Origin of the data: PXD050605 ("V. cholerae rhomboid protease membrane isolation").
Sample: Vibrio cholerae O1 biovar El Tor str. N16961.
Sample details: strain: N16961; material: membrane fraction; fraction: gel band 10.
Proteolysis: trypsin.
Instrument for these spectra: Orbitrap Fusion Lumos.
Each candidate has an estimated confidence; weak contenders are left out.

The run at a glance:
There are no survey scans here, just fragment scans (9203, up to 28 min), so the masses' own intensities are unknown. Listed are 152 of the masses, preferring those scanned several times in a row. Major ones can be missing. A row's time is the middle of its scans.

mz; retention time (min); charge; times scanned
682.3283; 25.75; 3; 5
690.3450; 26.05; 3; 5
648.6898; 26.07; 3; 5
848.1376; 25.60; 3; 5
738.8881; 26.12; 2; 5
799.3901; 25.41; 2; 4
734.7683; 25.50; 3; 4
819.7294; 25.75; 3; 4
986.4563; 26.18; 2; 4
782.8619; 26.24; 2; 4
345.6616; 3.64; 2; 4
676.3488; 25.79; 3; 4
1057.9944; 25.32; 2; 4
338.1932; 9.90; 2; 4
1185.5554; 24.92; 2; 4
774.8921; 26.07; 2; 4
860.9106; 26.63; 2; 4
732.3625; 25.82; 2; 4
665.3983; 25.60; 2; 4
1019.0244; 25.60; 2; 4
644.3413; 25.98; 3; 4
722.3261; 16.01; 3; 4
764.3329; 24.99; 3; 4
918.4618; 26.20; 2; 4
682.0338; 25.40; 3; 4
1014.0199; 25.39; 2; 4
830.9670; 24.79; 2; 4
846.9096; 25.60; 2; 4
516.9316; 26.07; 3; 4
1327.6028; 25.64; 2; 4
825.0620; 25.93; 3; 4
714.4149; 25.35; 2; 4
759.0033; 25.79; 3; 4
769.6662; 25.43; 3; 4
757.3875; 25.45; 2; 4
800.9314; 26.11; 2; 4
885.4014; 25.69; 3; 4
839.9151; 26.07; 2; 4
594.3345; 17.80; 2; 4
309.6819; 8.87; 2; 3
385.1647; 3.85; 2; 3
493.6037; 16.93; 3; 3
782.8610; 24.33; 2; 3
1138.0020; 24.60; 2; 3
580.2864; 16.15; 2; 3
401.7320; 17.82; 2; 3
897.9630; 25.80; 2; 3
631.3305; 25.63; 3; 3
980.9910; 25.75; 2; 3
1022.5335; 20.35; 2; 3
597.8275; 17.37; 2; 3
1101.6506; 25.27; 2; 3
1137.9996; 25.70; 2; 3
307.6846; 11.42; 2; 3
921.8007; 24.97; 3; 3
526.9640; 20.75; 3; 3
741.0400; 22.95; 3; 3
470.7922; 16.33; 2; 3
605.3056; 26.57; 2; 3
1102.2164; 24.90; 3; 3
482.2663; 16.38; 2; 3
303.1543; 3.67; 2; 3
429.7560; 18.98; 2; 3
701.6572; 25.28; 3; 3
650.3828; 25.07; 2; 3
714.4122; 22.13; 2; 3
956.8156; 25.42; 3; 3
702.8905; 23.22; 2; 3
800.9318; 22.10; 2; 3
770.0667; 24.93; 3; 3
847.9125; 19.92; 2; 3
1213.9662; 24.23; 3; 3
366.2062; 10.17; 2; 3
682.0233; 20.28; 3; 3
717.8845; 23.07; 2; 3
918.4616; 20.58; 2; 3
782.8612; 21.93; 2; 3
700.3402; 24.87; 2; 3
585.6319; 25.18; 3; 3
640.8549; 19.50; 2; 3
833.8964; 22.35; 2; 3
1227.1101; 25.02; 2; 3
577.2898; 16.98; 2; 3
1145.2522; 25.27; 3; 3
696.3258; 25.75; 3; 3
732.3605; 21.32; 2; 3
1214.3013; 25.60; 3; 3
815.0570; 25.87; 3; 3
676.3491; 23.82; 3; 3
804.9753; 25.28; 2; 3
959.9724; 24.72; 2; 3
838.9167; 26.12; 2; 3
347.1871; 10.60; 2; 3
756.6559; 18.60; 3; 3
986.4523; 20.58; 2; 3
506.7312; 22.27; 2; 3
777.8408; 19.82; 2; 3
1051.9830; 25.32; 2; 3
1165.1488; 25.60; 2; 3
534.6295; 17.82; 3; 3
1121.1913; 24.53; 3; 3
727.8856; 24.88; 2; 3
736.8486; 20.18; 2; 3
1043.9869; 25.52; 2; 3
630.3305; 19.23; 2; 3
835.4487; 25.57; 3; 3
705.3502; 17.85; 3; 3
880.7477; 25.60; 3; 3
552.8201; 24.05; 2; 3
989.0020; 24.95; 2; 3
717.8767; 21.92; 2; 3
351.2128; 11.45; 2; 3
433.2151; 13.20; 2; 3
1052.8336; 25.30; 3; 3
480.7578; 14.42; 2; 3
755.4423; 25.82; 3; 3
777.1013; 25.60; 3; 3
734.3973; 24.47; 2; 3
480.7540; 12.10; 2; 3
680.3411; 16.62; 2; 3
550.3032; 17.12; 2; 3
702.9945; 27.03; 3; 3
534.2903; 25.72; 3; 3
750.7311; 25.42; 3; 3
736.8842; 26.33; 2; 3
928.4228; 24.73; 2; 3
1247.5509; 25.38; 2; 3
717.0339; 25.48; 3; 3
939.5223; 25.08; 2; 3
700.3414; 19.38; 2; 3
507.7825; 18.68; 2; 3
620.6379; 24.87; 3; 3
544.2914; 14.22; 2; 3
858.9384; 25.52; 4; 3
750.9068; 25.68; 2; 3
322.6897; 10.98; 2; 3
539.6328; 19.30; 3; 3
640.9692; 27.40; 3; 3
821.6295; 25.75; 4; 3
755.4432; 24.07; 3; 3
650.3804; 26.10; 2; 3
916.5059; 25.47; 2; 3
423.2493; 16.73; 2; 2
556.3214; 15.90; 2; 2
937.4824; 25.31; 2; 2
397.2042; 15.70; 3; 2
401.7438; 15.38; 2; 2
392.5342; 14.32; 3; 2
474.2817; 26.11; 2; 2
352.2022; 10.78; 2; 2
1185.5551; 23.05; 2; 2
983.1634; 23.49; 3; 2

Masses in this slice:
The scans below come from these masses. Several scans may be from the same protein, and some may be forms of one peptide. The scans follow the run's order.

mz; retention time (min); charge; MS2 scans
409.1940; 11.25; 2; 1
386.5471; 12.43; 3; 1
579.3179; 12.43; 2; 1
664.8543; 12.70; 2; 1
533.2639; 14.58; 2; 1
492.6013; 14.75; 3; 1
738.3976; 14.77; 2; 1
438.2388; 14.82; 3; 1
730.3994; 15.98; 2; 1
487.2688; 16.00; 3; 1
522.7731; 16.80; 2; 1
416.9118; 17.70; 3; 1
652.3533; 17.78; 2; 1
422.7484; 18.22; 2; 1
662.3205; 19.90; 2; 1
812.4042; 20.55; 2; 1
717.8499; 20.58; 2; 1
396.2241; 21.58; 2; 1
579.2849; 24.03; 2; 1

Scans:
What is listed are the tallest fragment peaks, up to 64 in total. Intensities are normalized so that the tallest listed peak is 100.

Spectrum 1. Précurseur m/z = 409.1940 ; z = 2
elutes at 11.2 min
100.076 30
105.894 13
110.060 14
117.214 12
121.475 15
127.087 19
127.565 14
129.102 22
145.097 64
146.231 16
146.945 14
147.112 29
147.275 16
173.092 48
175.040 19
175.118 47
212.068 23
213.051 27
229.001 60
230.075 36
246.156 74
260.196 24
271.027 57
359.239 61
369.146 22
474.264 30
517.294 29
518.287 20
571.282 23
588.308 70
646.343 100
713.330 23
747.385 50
Best hit: DNNDLAR (99%)
Annotated peaks: 175.118 y_1 | 212.068 b_2-H2O | 213.051 b_2-NH3 | 230.075 b_2 | 246.156 y_2 | 359.239 y_3 | 474.264 y_4 | 571.282 y_5-NH3 | 588.308 y_5

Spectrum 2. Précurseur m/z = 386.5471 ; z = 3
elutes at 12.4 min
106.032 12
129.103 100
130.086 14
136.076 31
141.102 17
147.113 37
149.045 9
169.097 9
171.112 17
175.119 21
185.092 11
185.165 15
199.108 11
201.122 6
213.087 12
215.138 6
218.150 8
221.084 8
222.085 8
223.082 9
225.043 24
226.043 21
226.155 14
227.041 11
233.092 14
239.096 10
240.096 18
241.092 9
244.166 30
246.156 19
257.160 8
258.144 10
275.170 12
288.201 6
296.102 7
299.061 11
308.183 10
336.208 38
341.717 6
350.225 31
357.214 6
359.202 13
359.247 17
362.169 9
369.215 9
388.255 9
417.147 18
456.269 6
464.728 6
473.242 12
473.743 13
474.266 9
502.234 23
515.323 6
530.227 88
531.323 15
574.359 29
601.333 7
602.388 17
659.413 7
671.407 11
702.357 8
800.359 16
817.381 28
Against scan 1, this peptide measures about 340.25 Da heavier. Recurring here: that scan's y_1, y_2 and y_4.
Best hit: VLKDNNDLAR (90%)
Annotated peaks: 175.119 y_1 | 185.165 a_2 | 246.156 y_2 | 464.728 y_8-NH3 2+ | 473.242 y_8 2+ | 473.743 y_8 2+ M+1 | 474.266 y_4 | 702.357 y_6 | 800.359 y_7-NH3 | 817.381 y_7

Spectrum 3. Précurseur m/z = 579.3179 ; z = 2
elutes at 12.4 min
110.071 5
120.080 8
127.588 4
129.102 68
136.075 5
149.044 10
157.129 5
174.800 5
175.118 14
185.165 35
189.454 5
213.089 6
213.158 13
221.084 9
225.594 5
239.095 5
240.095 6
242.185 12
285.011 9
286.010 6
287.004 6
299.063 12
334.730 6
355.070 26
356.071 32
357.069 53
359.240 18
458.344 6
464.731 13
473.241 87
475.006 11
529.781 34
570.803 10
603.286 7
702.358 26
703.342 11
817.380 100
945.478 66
Same neutral mass as scan 2, at another charge and at about the same time. The peaks in common include scan 2's y_1, y_6, y_7 and y_8 2+.
Best hit: VLKDNNDLAR (99%)
Annotated peaks: 175.118 y_1 | 185.165 a_2 | 213.158 b_2 | 242.185 internal LK | 359.240 y_3 | 464.731 y_8-NH3 2+ | 473.241 y_8 2+ | 529.781 y_9 2+ | 570.803 p-NH3 2+ | 702.358 y_6 | 817.380 y_7 | 945.478 y_8

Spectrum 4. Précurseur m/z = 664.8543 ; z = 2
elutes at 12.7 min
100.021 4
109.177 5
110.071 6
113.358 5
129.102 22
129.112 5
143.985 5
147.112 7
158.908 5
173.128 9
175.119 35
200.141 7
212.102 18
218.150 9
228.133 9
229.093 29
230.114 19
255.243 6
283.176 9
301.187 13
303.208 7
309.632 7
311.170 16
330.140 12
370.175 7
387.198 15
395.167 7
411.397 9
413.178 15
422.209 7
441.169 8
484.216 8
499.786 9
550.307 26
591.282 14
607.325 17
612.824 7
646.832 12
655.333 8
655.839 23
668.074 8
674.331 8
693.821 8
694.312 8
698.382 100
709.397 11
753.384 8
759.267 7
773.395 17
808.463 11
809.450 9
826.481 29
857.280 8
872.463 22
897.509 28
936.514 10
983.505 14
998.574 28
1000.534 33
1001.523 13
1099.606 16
Best hit: GATVQVVM[Oxidation]THAAK (95%)
Annotated peaks: 110.071 immonium H | 129.102 y_1-H2O | 147.112 y_1 | 200.141 y_2-H2O | 212.102 b_3-H2O | 218.150 y_2 | 230.114 b_3 | 311.170 b_4-H2O | 387.198 y_7 2+ | 550.307 y_10 2+ | 655.839 p-H2O 2+ | 674.331 y_6 | 709.397 y_7-CH4SO | 773.395 y_7 | 808.463 y_8-CH4SO | 872.463 y_8 | 983.505 y_9-NH3 | 1000.534 y_9 | 1099.606 y_10

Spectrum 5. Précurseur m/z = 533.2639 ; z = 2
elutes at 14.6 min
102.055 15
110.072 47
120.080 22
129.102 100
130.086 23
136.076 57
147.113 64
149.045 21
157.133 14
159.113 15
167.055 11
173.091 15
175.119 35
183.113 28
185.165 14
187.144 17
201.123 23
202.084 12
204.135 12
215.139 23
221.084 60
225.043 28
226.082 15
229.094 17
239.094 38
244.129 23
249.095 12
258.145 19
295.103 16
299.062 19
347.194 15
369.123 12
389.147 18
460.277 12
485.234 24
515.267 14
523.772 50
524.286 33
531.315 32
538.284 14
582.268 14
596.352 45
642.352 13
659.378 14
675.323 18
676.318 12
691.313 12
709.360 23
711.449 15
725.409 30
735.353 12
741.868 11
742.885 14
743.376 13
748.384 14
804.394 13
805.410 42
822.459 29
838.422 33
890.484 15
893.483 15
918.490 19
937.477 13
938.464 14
Best hit: ENYQALAEK (95%)
Annotated peaks: 102.055 a_1 | 129.102 y_1-H2O | 130.086 y_1-NH3 | 136.076 immonium Y | 147.113 y_1 | 226.082 b_2-H2O | 258.145 y_2-H2O | 347.194 y_3 | 389.147 b_3-H2O | 460.277 y_4 | 531.315 y_5 | 642.352 y_6-NH3 | 659.378 y_6 | 805.410 y_7-NH3

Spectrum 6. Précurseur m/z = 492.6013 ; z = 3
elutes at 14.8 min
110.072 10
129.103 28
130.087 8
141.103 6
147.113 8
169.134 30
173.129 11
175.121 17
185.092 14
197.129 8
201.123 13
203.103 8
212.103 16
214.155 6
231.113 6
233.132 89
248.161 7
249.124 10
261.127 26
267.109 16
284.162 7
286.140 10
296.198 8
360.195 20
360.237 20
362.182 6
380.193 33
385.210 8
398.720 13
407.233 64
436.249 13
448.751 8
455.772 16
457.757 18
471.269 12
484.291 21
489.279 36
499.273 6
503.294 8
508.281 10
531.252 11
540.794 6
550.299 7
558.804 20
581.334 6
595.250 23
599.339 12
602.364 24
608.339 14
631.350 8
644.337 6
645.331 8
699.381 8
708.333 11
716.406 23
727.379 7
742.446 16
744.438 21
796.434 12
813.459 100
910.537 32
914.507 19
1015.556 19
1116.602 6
Best hit: M[Oxidation]IVTTTPNIEGKR (99%)
Annotated peaks: 173.129 internal VT-CO | 175.121 y_1 | 185.092 internal TT-H2O | 197.129 b_2-CH4SO | 201.123 internal VT | 203.103 internal TT | 212.103 internal PN | 233.132 a_2 | 261.127 b_2 | 296.198 b_3-CH4SO | 360.195 b_3 | 360.237 y_3 | 398.720 y_7-NH3 2+ | 407.233 y_7 2+ | 448.751 y_8-H2O 2+ | 457.757 y_8 2+ | 471.269 y_4-H2O | 489.279 y_4 | 499.273 y_9-H2O 2+ | 508.281 y_9 2+ | 558.804 y_10 2+ | 599.339 y_11-H2O 2+ | 602.364 y_5 | 608.339 y_11 2+ | 645.331 b_6-H2O | 699.381 y_6-NH3 | 716.406 y_6 | 796.434 y_7-NH3 | 813.459 y_7 | 914.507 y_8 | 1015.556 y_9 | 1116.602 y_10

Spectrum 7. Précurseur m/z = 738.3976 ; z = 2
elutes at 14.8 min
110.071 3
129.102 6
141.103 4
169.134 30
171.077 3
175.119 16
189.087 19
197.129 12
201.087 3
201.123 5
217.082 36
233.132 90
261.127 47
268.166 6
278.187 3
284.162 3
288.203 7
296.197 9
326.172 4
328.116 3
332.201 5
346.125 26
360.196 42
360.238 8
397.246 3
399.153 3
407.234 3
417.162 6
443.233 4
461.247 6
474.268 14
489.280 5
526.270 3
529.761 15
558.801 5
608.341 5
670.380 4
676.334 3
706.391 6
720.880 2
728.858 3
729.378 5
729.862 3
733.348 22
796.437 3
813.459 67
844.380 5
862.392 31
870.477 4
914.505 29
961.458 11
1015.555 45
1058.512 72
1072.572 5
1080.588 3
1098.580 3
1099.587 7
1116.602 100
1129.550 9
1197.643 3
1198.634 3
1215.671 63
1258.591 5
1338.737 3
Same neutral mass as scan 6, at another charge and at about the same time. Shared peaks include that scan's y_4, y_7, y_7 2+, y_8, y_9, y_10, y_10 2+ and y_11 2+.
Best hit: M[Oxidation]IVTTTPNIEGKR (99%)
Annotated peaks: 175.119 y_1 | 197.129 b_2-CH4SO | 201.123 internal VT | 233.132 a_2 | 261.127 b_2 | 296.197 b_3-CH4SO | 332.201 a_3 | 360.196 b_3 | 360.238 y_3 | 397.246 b_4-CH4SO | 407.234 y_7 2+ | 443.233 b_4-H2O | 461.247 b_4 | 489.280 y_4 | 558.801 y_10 2+ | 608.341 y_11 2+ | 796.437 y_7-NH3 | 813.459 y_7 | 914.505 y_8 | 1015.555 y_9 | 1099.587 y_10-NH3 | 1116.602 y_10 | 1215.671 y_11

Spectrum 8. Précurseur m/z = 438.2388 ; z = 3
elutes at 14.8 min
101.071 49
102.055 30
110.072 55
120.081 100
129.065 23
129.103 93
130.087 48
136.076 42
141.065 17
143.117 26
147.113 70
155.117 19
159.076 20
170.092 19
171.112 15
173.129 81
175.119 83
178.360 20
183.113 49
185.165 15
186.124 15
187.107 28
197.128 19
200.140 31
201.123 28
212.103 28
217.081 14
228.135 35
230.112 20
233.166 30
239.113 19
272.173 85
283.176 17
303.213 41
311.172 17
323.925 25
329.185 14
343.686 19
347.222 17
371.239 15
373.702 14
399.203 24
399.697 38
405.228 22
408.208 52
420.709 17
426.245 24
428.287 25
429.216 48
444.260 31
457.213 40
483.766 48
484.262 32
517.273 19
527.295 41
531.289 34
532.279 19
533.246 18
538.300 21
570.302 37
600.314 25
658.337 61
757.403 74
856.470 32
Compared with scan 4, the neutral mass is about 16.00 Da lighter. The peaks in common include that scan's b_3 and y_1. Moved by the same mass: that scan's y_6 to 658.337, y_7 to 757.403, y_8 to 856.470.
Best hit: GATVQVVMTHAAK (99%)
Annotated peaks: 101.071 a_2 | 110.072 immonium H | 129.065 b_2 | 129.103 y_1-H2O | 130.087 y_1-NH3 | 147.113 y_1 | 200.140 y_2-H2O | 201.123 y_2-NH3 | 212.103 b_3-H2O | 230.112 b_3 | 311.172 b_4-H2O | 329.185 b_4 | 426.245 y_4 | 483.766 y_9-H2O 2+ | 484.262 y_9-NH3 2+ | 527.295 y_5 | 538.300 b_6-H2O | 658.337 y_6 | 757.403 y_7 | 856.470 y_8
Looks chimeric with: GRQDLPLSPTAR, charge 3, m/z 437.58; its peaks: 175.119 y_1 | 444.260 y_4 | 457.213 b_4 | 531.289 y_5 | 570.302 b_5

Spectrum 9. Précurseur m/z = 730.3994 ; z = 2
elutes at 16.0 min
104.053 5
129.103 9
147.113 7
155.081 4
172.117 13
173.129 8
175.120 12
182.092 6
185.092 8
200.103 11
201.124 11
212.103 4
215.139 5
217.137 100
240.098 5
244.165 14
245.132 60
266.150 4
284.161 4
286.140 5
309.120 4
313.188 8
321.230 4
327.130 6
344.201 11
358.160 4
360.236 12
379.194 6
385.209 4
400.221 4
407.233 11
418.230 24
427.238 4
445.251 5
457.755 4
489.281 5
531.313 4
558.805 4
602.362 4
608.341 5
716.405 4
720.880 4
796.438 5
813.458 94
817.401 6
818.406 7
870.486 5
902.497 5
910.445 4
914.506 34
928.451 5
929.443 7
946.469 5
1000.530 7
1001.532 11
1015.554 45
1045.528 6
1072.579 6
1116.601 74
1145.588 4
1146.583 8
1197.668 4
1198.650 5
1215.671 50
Against scan 7, the neutral mass is about 16.00 Da lighter. The peaks in common include scan 7's y_7, y_7 2+, y_8, y_9, y_10, y_10 2+, y_11 and y_11 2+. Shifted by that mass: scan 7's b_2 to 245.132, b_3 to 344.201, b_4 to 445.251.
Best hit: MIVTTTPNIEGKR (99%)
Annotated peaks: 104.053 immonium M | 173.129 internal VT-CO | 175.120 y_1 | 201.124 internal VT | 212.103 internal PN | 217.137 a_2 | 245.132 b_2 | 344.201 b_3 | 360.236 y_3 | 407.233 y_7 2+ | 427.238 b_4-H2O | 445.251 b_4 | 457.755 y_8 2+ | 489.281 y_4 | 558.805 y_10 2+ | 602.362 y_5 | 608.341 y_11 2+ | 716.405 y_6 | 796.438 y_7-NH3 | 813.458 y_7 | 914.506 y_8 | 1015.554 y_9 | 1116.601 y_10 | 1197.668 y_11-H2O | 1198.650 y_11-NH3 | 1215.671 y_11

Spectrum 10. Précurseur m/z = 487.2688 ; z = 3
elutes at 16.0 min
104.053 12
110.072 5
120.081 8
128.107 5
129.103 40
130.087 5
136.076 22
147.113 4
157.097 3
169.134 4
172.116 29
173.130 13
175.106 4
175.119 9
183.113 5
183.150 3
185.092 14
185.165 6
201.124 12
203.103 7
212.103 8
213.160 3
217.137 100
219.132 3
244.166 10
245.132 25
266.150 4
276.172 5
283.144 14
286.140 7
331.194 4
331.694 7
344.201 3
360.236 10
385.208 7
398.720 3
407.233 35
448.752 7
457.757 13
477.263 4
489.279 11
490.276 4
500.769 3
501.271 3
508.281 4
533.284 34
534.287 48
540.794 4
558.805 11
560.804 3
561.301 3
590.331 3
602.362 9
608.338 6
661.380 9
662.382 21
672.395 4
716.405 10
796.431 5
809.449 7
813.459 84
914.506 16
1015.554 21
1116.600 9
Same neutral mass as scan 9, in a different charge state and at about the same time. The peaks in common include that scan's y_7, y_7 2+, y_8, y_8 2+, y_9, y_10, y_10 2+ and y_11 2+.
Best hit: MIVTTTPNIEGKR (99%)
Annotated peaks: 104.053 immonium M | 173.130 internal VT-CO | 175.106 internal TT-CO | 175.119 y_1 | 183.113 internal VT-H2O | 185.092 internal TT-H2O | 185.165 internal IV-CO | 201.124 internal VT | 203.103 internal TT | 212.103 internal PN | 213.160 internal IV | 217.137 a_2 | 245.132 b_2 | 344.201 b_3 | 360.236 y_3 | 398.720 y_7-NH3 2+ | 407.233 y_7 2+ | 448.752 y_8-H2O 2+ | 457.757 y_8 2+ | 489.279 y_4 | 508.281 y_9 2+ | 558.805 y_10 2+ | 602.362 y_5 | 608.338 y_11 2+ | 716.405 y_6 | 796.431 y_7-NH3 | 813.459 y_7 | 914.506 y_8 | 1015.554 y_9 | 1116.600 y_10

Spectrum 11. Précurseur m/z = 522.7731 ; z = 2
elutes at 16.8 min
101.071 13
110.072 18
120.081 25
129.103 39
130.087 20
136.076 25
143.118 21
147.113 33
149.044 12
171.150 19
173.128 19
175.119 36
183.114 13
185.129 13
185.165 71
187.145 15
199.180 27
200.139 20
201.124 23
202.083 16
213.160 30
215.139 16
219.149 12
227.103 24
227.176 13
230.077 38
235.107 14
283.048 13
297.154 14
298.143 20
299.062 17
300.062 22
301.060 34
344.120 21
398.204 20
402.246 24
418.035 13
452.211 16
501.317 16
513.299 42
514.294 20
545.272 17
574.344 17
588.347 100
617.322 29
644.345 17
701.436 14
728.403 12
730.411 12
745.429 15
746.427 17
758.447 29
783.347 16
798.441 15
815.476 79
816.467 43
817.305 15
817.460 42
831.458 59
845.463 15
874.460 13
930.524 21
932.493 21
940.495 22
Best hit: NDGGISVLNR (99%)
Annotated peaks: 175.119 y_1 | 202.083 a_2 | 230.077 b_2 | 344.120 b_4 | 402.246 y_3 | 501.317 y_4 | 588.347 y_5 | 701.436 y_6 | 758.447 y_7 | 798.441 y_8-NH3 | 815.476 y_8
Looks chimeric with: LVTIDNIQK, charge 2, m/z 522.31; its peaks: 147.113 y_1 | 213.160 b_2 | 617.322 y_5 | 730.411 y_6 | 831.458 y_7 | 930.524 y_8

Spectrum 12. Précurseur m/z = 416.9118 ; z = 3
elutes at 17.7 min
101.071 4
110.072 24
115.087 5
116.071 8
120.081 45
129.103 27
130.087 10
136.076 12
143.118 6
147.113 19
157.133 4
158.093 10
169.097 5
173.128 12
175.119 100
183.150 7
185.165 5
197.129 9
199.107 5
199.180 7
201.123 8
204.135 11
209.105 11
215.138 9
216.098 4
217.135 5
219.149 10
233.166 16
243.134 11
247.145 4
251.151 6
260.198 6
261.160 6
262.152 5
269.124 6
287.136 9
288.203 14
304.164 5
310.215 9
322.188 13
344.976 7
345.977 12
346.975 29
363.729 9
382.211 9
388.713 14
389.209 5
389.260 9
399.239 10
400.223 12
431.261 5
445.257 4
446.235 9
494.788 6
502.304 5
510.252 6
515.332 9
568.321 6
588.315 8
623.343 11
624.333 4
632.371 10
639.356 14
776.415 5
Best hit: LFVLHHALNGK (99%)
Annotated peaks: 110.072 immonium H | 120.081 immonium F | 129.103 y_1-H2O | 130.087 y_1-NH3 | 147.113 y_1 | 204.135 y_2 | 233.166 a_2 | 261.160 b_2 | 322.188 internal HAL | 388.713 y_7 2+ | 431.261 y_4 | 445.257 y_8 2+ | 494.788 y_9 2+ | 502.304 y_5 | 568.321 y_10 2+ | 639.356 y_6 | 776.415 y_7

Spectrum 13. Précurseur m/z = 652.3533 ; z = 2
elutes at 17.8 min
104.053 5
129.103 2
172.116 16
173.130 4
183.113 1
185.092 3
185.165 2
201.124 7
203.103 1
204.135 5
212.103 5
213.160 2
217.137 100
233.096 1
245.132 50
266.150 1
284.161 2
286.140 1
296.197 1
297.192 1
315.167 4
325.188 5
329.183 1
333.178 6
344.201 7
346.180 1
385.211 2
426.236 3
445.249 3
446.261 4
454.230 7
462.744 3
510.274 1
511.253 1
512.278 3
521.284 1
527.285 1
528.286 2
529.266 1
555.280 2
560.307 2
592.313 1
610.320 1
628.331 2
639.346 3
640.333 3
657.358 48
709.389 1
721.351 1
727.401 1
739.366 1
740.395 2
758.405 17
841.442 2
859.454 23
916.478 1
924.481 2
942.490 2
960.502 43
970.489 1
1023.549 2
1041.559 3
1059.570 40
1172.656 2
Compared with scan 9, the neutral mass is about 156.09 Da lighter. Shared peaks include that scan's b_2, b_3 and b_4. Shifted by that mass, divided by the ion's charge: scan 9's y_5 to 446.261 (y_4 here), y_6 to 560.307 (y_5 here), y_7 to 657.358 (y_6 here), y_7 2+ to 329.183 (y_6 2+ here), y_8 to 758.405 (y_7 here).
Best hit: MIVTTTPNIEGK (90%)
Annotated peaks: 104.053 immonium M | 129.103 y_1-H2O | 173.130 internal VT-CO | 183.113 internal VT-H2O | 185.092 internal TT-H2O | 185.165 internal IV-CO | 201.124 internal VT | 203.103 internal TT | 204.135 y_2 | 212.103 internal PN | 213.160 internal IV | 217.137 a_2 | 245.132 b_2 | 315.167 y_3-H2O | 325.188 internal PNI | 329.183 y_6 2+ | 333.178 y_3 | 344.201 b_3 | 426.236 internal TPNI | 445.249 b_4 | 446.261 y_4 | 454.230 internal PNIE | 511.253 internal PNIEG | 521.284 y_10-H2O 2+ | 528.286 b_5-H2O | 560.307 y_5 | 639.346 y_6-H2O | 640.333 y_6-NH3 | 657.358 y_6 | 740.395 y_7-H2O | 758.405 y_7 | 841.442 y_8-H2O | 859.454 y_8 | 942.490 y_9-H2O | 960.502 y_9 | 1041.559 y_10-H2O | 1059.570 y_10 | 1172.656 y_11

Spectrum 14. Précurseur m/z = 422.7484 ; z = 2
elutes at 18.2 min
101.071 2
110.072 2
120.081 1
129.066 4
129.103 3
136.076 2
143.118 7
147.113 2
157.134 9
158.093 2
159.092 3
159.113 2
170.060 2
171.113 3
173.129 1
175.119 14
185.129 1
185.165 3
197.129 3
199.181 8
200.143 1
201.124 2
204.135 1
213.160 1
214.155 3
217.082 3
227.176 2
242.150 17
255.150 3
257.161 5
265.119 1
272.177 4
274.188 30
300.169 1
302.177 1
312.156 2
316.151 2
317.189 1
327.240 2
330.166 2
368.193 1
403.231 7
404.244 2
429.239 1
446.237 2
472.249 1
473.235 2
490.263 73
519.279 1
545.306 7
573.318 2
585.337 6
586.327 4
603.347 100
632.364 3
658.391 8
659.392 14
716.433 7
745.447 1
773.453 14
Best hit: AGILSEVR (99%)
Annotated peaks: 101.071 a_2 | 129.066 b_2 | 143.118 internal GI-CO | 158.093 y_1-NH3 | 171.113 internal GI | 173.129 internal LS-CO | 175.119 y_1 | 199.181 internal IL-CO | 201.124 internal LS | 214.155 a_3 | 217.082 internal SE | 227.176 internal IL | 242.150 b_3 | 257.161 y_2-NH3 | 274.188 y_2 | 302.177 y_5 2+ | 312.156 internal LSE-H2O | 316.151 internal SEV | 330.166 internal LSE | 403.231 y_3 | 472.249 y_4-H2O | 473.235 y_4-NH3 | 490.263 y_4 | 585.337 y_5-H2O | 603.347 y_5 | 716.433 y_6 | 773.453 y_7

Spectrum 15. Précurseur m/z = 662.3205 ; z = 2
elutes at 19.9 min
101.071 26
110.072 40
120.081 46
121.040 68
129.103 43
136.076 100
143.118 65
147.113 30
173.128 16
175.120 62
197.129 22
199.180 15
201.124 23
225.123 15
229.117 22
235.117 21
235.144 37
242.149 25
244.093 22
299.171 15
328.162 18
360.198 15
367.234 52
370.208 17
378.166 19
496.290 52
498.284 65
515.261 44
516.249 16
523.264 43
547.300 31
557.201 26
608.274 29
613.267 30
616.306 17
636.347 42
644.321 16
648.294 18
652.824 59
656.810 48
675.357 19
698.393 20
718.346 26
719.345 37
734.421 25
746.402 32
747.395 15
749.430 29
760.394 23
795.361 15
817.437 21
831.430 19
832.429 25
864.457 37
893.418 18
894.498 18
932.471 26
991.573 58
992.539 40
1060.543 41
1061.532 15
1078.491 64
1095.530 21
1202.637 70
Best hit: LDYDAAQIVC[Carbamidomethyl]R (99%)
Annotated peaks: 101.071 immonium Q | 136.076 immonium Y | 175.120 y_1 | 201.124 a_2 | 229.117 b_2 | 547.300 y_4 | 675.357 y_5 | 746.402 y_6 | 817.437 y_7 | 932.471 y_8 | 1078.491 y_9-NH3 | 1095.530 y_9

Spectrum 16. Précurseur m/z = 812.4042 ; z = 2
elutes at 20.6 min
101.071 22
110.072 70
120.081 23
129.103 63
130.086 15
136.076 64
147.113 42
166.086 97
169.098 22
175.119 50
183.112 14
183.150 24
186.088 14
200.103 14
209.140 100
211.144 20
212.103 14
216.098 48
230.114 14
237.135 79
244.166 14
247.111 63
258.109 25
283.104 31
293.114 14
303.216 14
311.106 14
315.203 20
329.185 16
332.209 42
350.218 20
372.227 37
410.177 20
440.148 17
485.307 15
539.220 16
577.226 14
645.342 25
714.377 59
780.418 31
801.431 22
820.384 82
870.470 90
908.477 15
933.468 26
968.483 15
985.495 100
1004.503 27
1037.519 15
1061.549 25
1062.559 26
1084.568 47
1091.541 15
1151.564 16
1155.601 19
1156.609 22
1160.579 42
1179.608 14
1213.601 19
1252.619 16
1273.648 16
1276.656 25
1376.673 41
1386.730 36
Best hit: VGSQTFALPYSDNPK (99%)
Annotated peaks: 101.071 immonium Q | 120.081 immonium F | 129.103 a_2 | 130.086 y_1-NH3 | 136.076 immonium Y | 147.113 y_1 | 244.166 y_2 | 820.384 y_7 | 933.468 y_8 | 1004.503 y_9 | 1151.564 b_11 | 1252.619 y_11

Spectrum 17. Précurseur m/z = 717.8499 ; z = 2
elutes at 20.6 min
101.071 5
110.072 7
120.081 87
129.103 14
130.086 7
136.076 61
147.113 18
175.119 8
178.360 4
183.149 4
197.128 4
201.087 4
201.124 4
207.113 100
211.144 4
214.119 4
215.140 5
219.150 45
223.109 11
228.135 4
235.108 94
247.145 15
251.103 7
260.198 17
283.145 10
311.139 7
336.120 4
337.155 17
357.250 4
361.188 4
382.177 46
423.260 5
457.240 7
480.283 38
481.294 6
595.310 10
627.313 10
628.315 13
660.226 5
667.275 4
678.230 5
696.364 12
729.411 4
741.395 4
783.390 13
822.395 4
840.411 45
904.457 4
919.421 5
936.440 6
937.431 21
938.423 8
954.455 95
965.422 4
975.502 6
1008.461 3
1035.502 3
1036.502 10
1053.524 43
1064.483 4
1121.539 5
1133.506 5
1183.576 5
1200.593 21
Best hit: AYFVNGSTDGYLK (99%)
Annotated peaks: 120.081 immonium F | 129.103 y_1-H2O | 130.086 y_1-NH3 | 136.076 immonium Y | 147.113 y_1 | 207.113 a_2 | 214.119 internal VN | 219.150 internal FV-CO | 235.108 b_2 | 247.145 internal FV | 260.198 y_2 | 283.145 internal YF-CO | 311.139 internal YF | 336.120 internal DGY | 361.188 internal FVN | 382.177 b_3 | 423.260 y_3 | 480.283 y_4 | 595.310 y_5 | 696.364 y_6 | 783.390 y_7 | 822.395 y_8-H2O | 840.411 y_8 | 936.440 y_9-H2O | 937.431 y_9-NH3 | 954.455 y_9 | 1036.502 y_10-NH3 | 1053.524 y_10 | 1183.576 y_11-NH3 | 1200.593 y_11

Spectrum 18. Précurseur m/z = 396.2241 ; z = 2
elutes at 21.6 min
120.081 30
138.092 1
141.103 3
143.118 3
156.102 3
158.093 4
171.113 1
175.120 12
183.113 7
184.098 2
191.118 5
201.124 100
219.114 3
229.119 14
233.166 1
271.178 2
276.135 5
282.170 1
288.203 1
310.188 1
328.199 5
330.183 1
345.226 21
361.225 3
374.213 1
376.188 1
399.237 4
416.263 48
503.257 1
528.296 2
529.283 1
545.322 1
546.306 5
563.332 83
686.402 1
Best hit: DLFAGIR (99%)
Annotated peaks: 120.081 immonium F | 143.118 internal GI-CO | 158.093 y_1-NH3 | 171.113 internal GI | 175.120 y_1 | 191.118 internal FA-CO | 201.124 a_2 | 219.114 internal FA | 229.119 b_2 | 271.178 y_2-NH3 | 276.135 internal FAG | 282.170 y_5 2+ | 288.203 y_2 | 328.199 y_3-NH3 | 345.226 y_3 | 376.188 b_3 | 399.237 y_4-NH3 | 416.263 y_4 | 546.306 y_5-NH3 | 563.332 y_5

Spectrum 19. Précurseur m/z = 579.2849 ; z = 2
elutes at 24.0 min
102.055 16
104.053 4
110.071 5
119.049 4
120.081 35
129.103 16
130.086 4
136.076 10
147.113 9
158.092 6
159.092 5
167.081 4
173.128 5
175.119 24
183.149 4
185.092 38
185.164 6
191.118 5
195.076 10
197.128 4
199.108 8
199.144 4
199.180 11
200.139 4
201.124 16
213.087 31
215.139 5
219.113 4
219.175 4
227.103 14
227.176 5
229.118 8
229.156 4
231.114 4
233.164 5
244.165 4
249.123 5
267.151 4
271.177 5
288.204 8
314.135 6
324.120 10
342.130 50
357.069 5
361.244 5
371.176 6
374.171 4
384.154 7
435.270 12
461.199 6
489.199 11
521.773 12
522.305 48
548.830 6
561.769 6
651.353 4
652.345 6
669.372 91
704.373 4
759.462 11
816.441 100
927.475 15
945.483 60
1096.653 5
Best hit: DPEFFSFLR (99%)
Annotated peaks: 102.055 immonium E | 120.081 immonium F | 158.092 y_1-NH3 | 175.119 y_1 | 185.092 a_2 | 195.076 b_2-H2O | 199.108 internal PE-CO | 213.087 b_2 | 227.103 internal PE | 271.177 y_2-NH3 | 288.204 y_2 | 314.135 a_3 | 324.120 b_3-H2O | 342.130 b_3 | 374.171 internal PEF | 435.270 y_3 | 489.199 b_4 | 521.773 y_8 2+ | 522.305 y_4 | 652.345 y_5-NH3 | 669.372 y_5 | 816.441 y_6 | 927.475 y_7-H2O | 945.483 y_7

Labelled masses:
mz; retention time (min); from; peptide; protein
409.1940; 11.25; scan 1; DNNDLAR; hflC
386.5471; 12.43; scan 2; VLKDNNDLAR; hflC
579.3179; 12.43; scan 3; VLKDNNDLAR; hflC
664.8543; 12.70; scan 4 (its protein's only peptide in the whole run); GATVQVVM[Oxidation]THAAK; coaBC (rests on one peptide)
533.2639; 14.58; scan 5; ENYQALAEK; diguanylate cyclase (Q9KS92)
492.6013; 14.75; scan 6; M[Oxidation]IVTTTPNIEGKR; VC0395_0288 (or a close relative)
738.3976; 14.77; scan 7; M[Oxidation]IVTTTPNIEGKR; VC0395_0288 (or a close relative)
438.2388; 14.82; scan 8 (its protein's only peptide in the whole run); GATVQVVMTHAAK; coaBC (rests on one peptide)
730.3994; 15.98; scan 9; MIVTTTPNIEGKR; VC0395_0288 (or a close relative)
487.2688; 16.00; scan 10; MIVTTTPNIEGKR; VC0395_0288 (or a close relative)
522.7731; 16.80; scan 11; NDGGISVLNR; blc
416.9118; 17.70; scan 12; LFVLHHALNGK; diguanylate cyclase (Q9KS92)
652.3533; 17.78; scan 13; MIVTTTPNIEGK; VC0395_0288 (or a close relative)
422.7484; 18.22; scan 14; AGILSEVR; rpsU
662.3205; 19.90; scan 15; LDYDAAQIVC[Carbamidomethyl]R; Uncharacterized protein (Q9KVH2)
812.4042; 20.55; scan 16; VGSQTFALPYSDNPK; Uncharacterized protein (Q9KVH2)
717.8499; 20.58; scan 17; AYFVNGSTDGYLK; blc
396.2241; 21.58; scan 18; DLFAGIR; VC0395_0288
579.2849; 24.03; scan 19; DPEFFSFLR; hflC

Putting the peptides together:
- Scans 1, 2, 3 and 19: 3 peptides of Protein HflC (hflC, Q9KV08). These scans cover residues 37-46 and 281-289 of its 326 residues.
- Scans 5 and 12: 2 peptides of diguanylate cyclase (VC_1367, Q9KS92). These scans cover residues 451-459 and 593-603 of its 667 residues.
- Scans 6, 7, 9, 10, 13 and 18: 3 peptides of UPF0145 protein VC0395_0288/VC395_A0976 (VC0395_0288, A5F0W1). These scans cover residues 1-13 and 34-40 of its 106 residues. 2 of the peptides could also come from a close relative.
- Scans 11 and 17: 2 peptides of Outer membrane lipoprotein Blc (blc, Q08790). These scans cover residues 63-72 and 88-100 of its 171 residues.
- Scans 15 and 16: 2 peptides of Uncharacterized protein (VC_0174, Q9KVH2). These scans cover residues 216-230 and 244-254 of its 315 residues.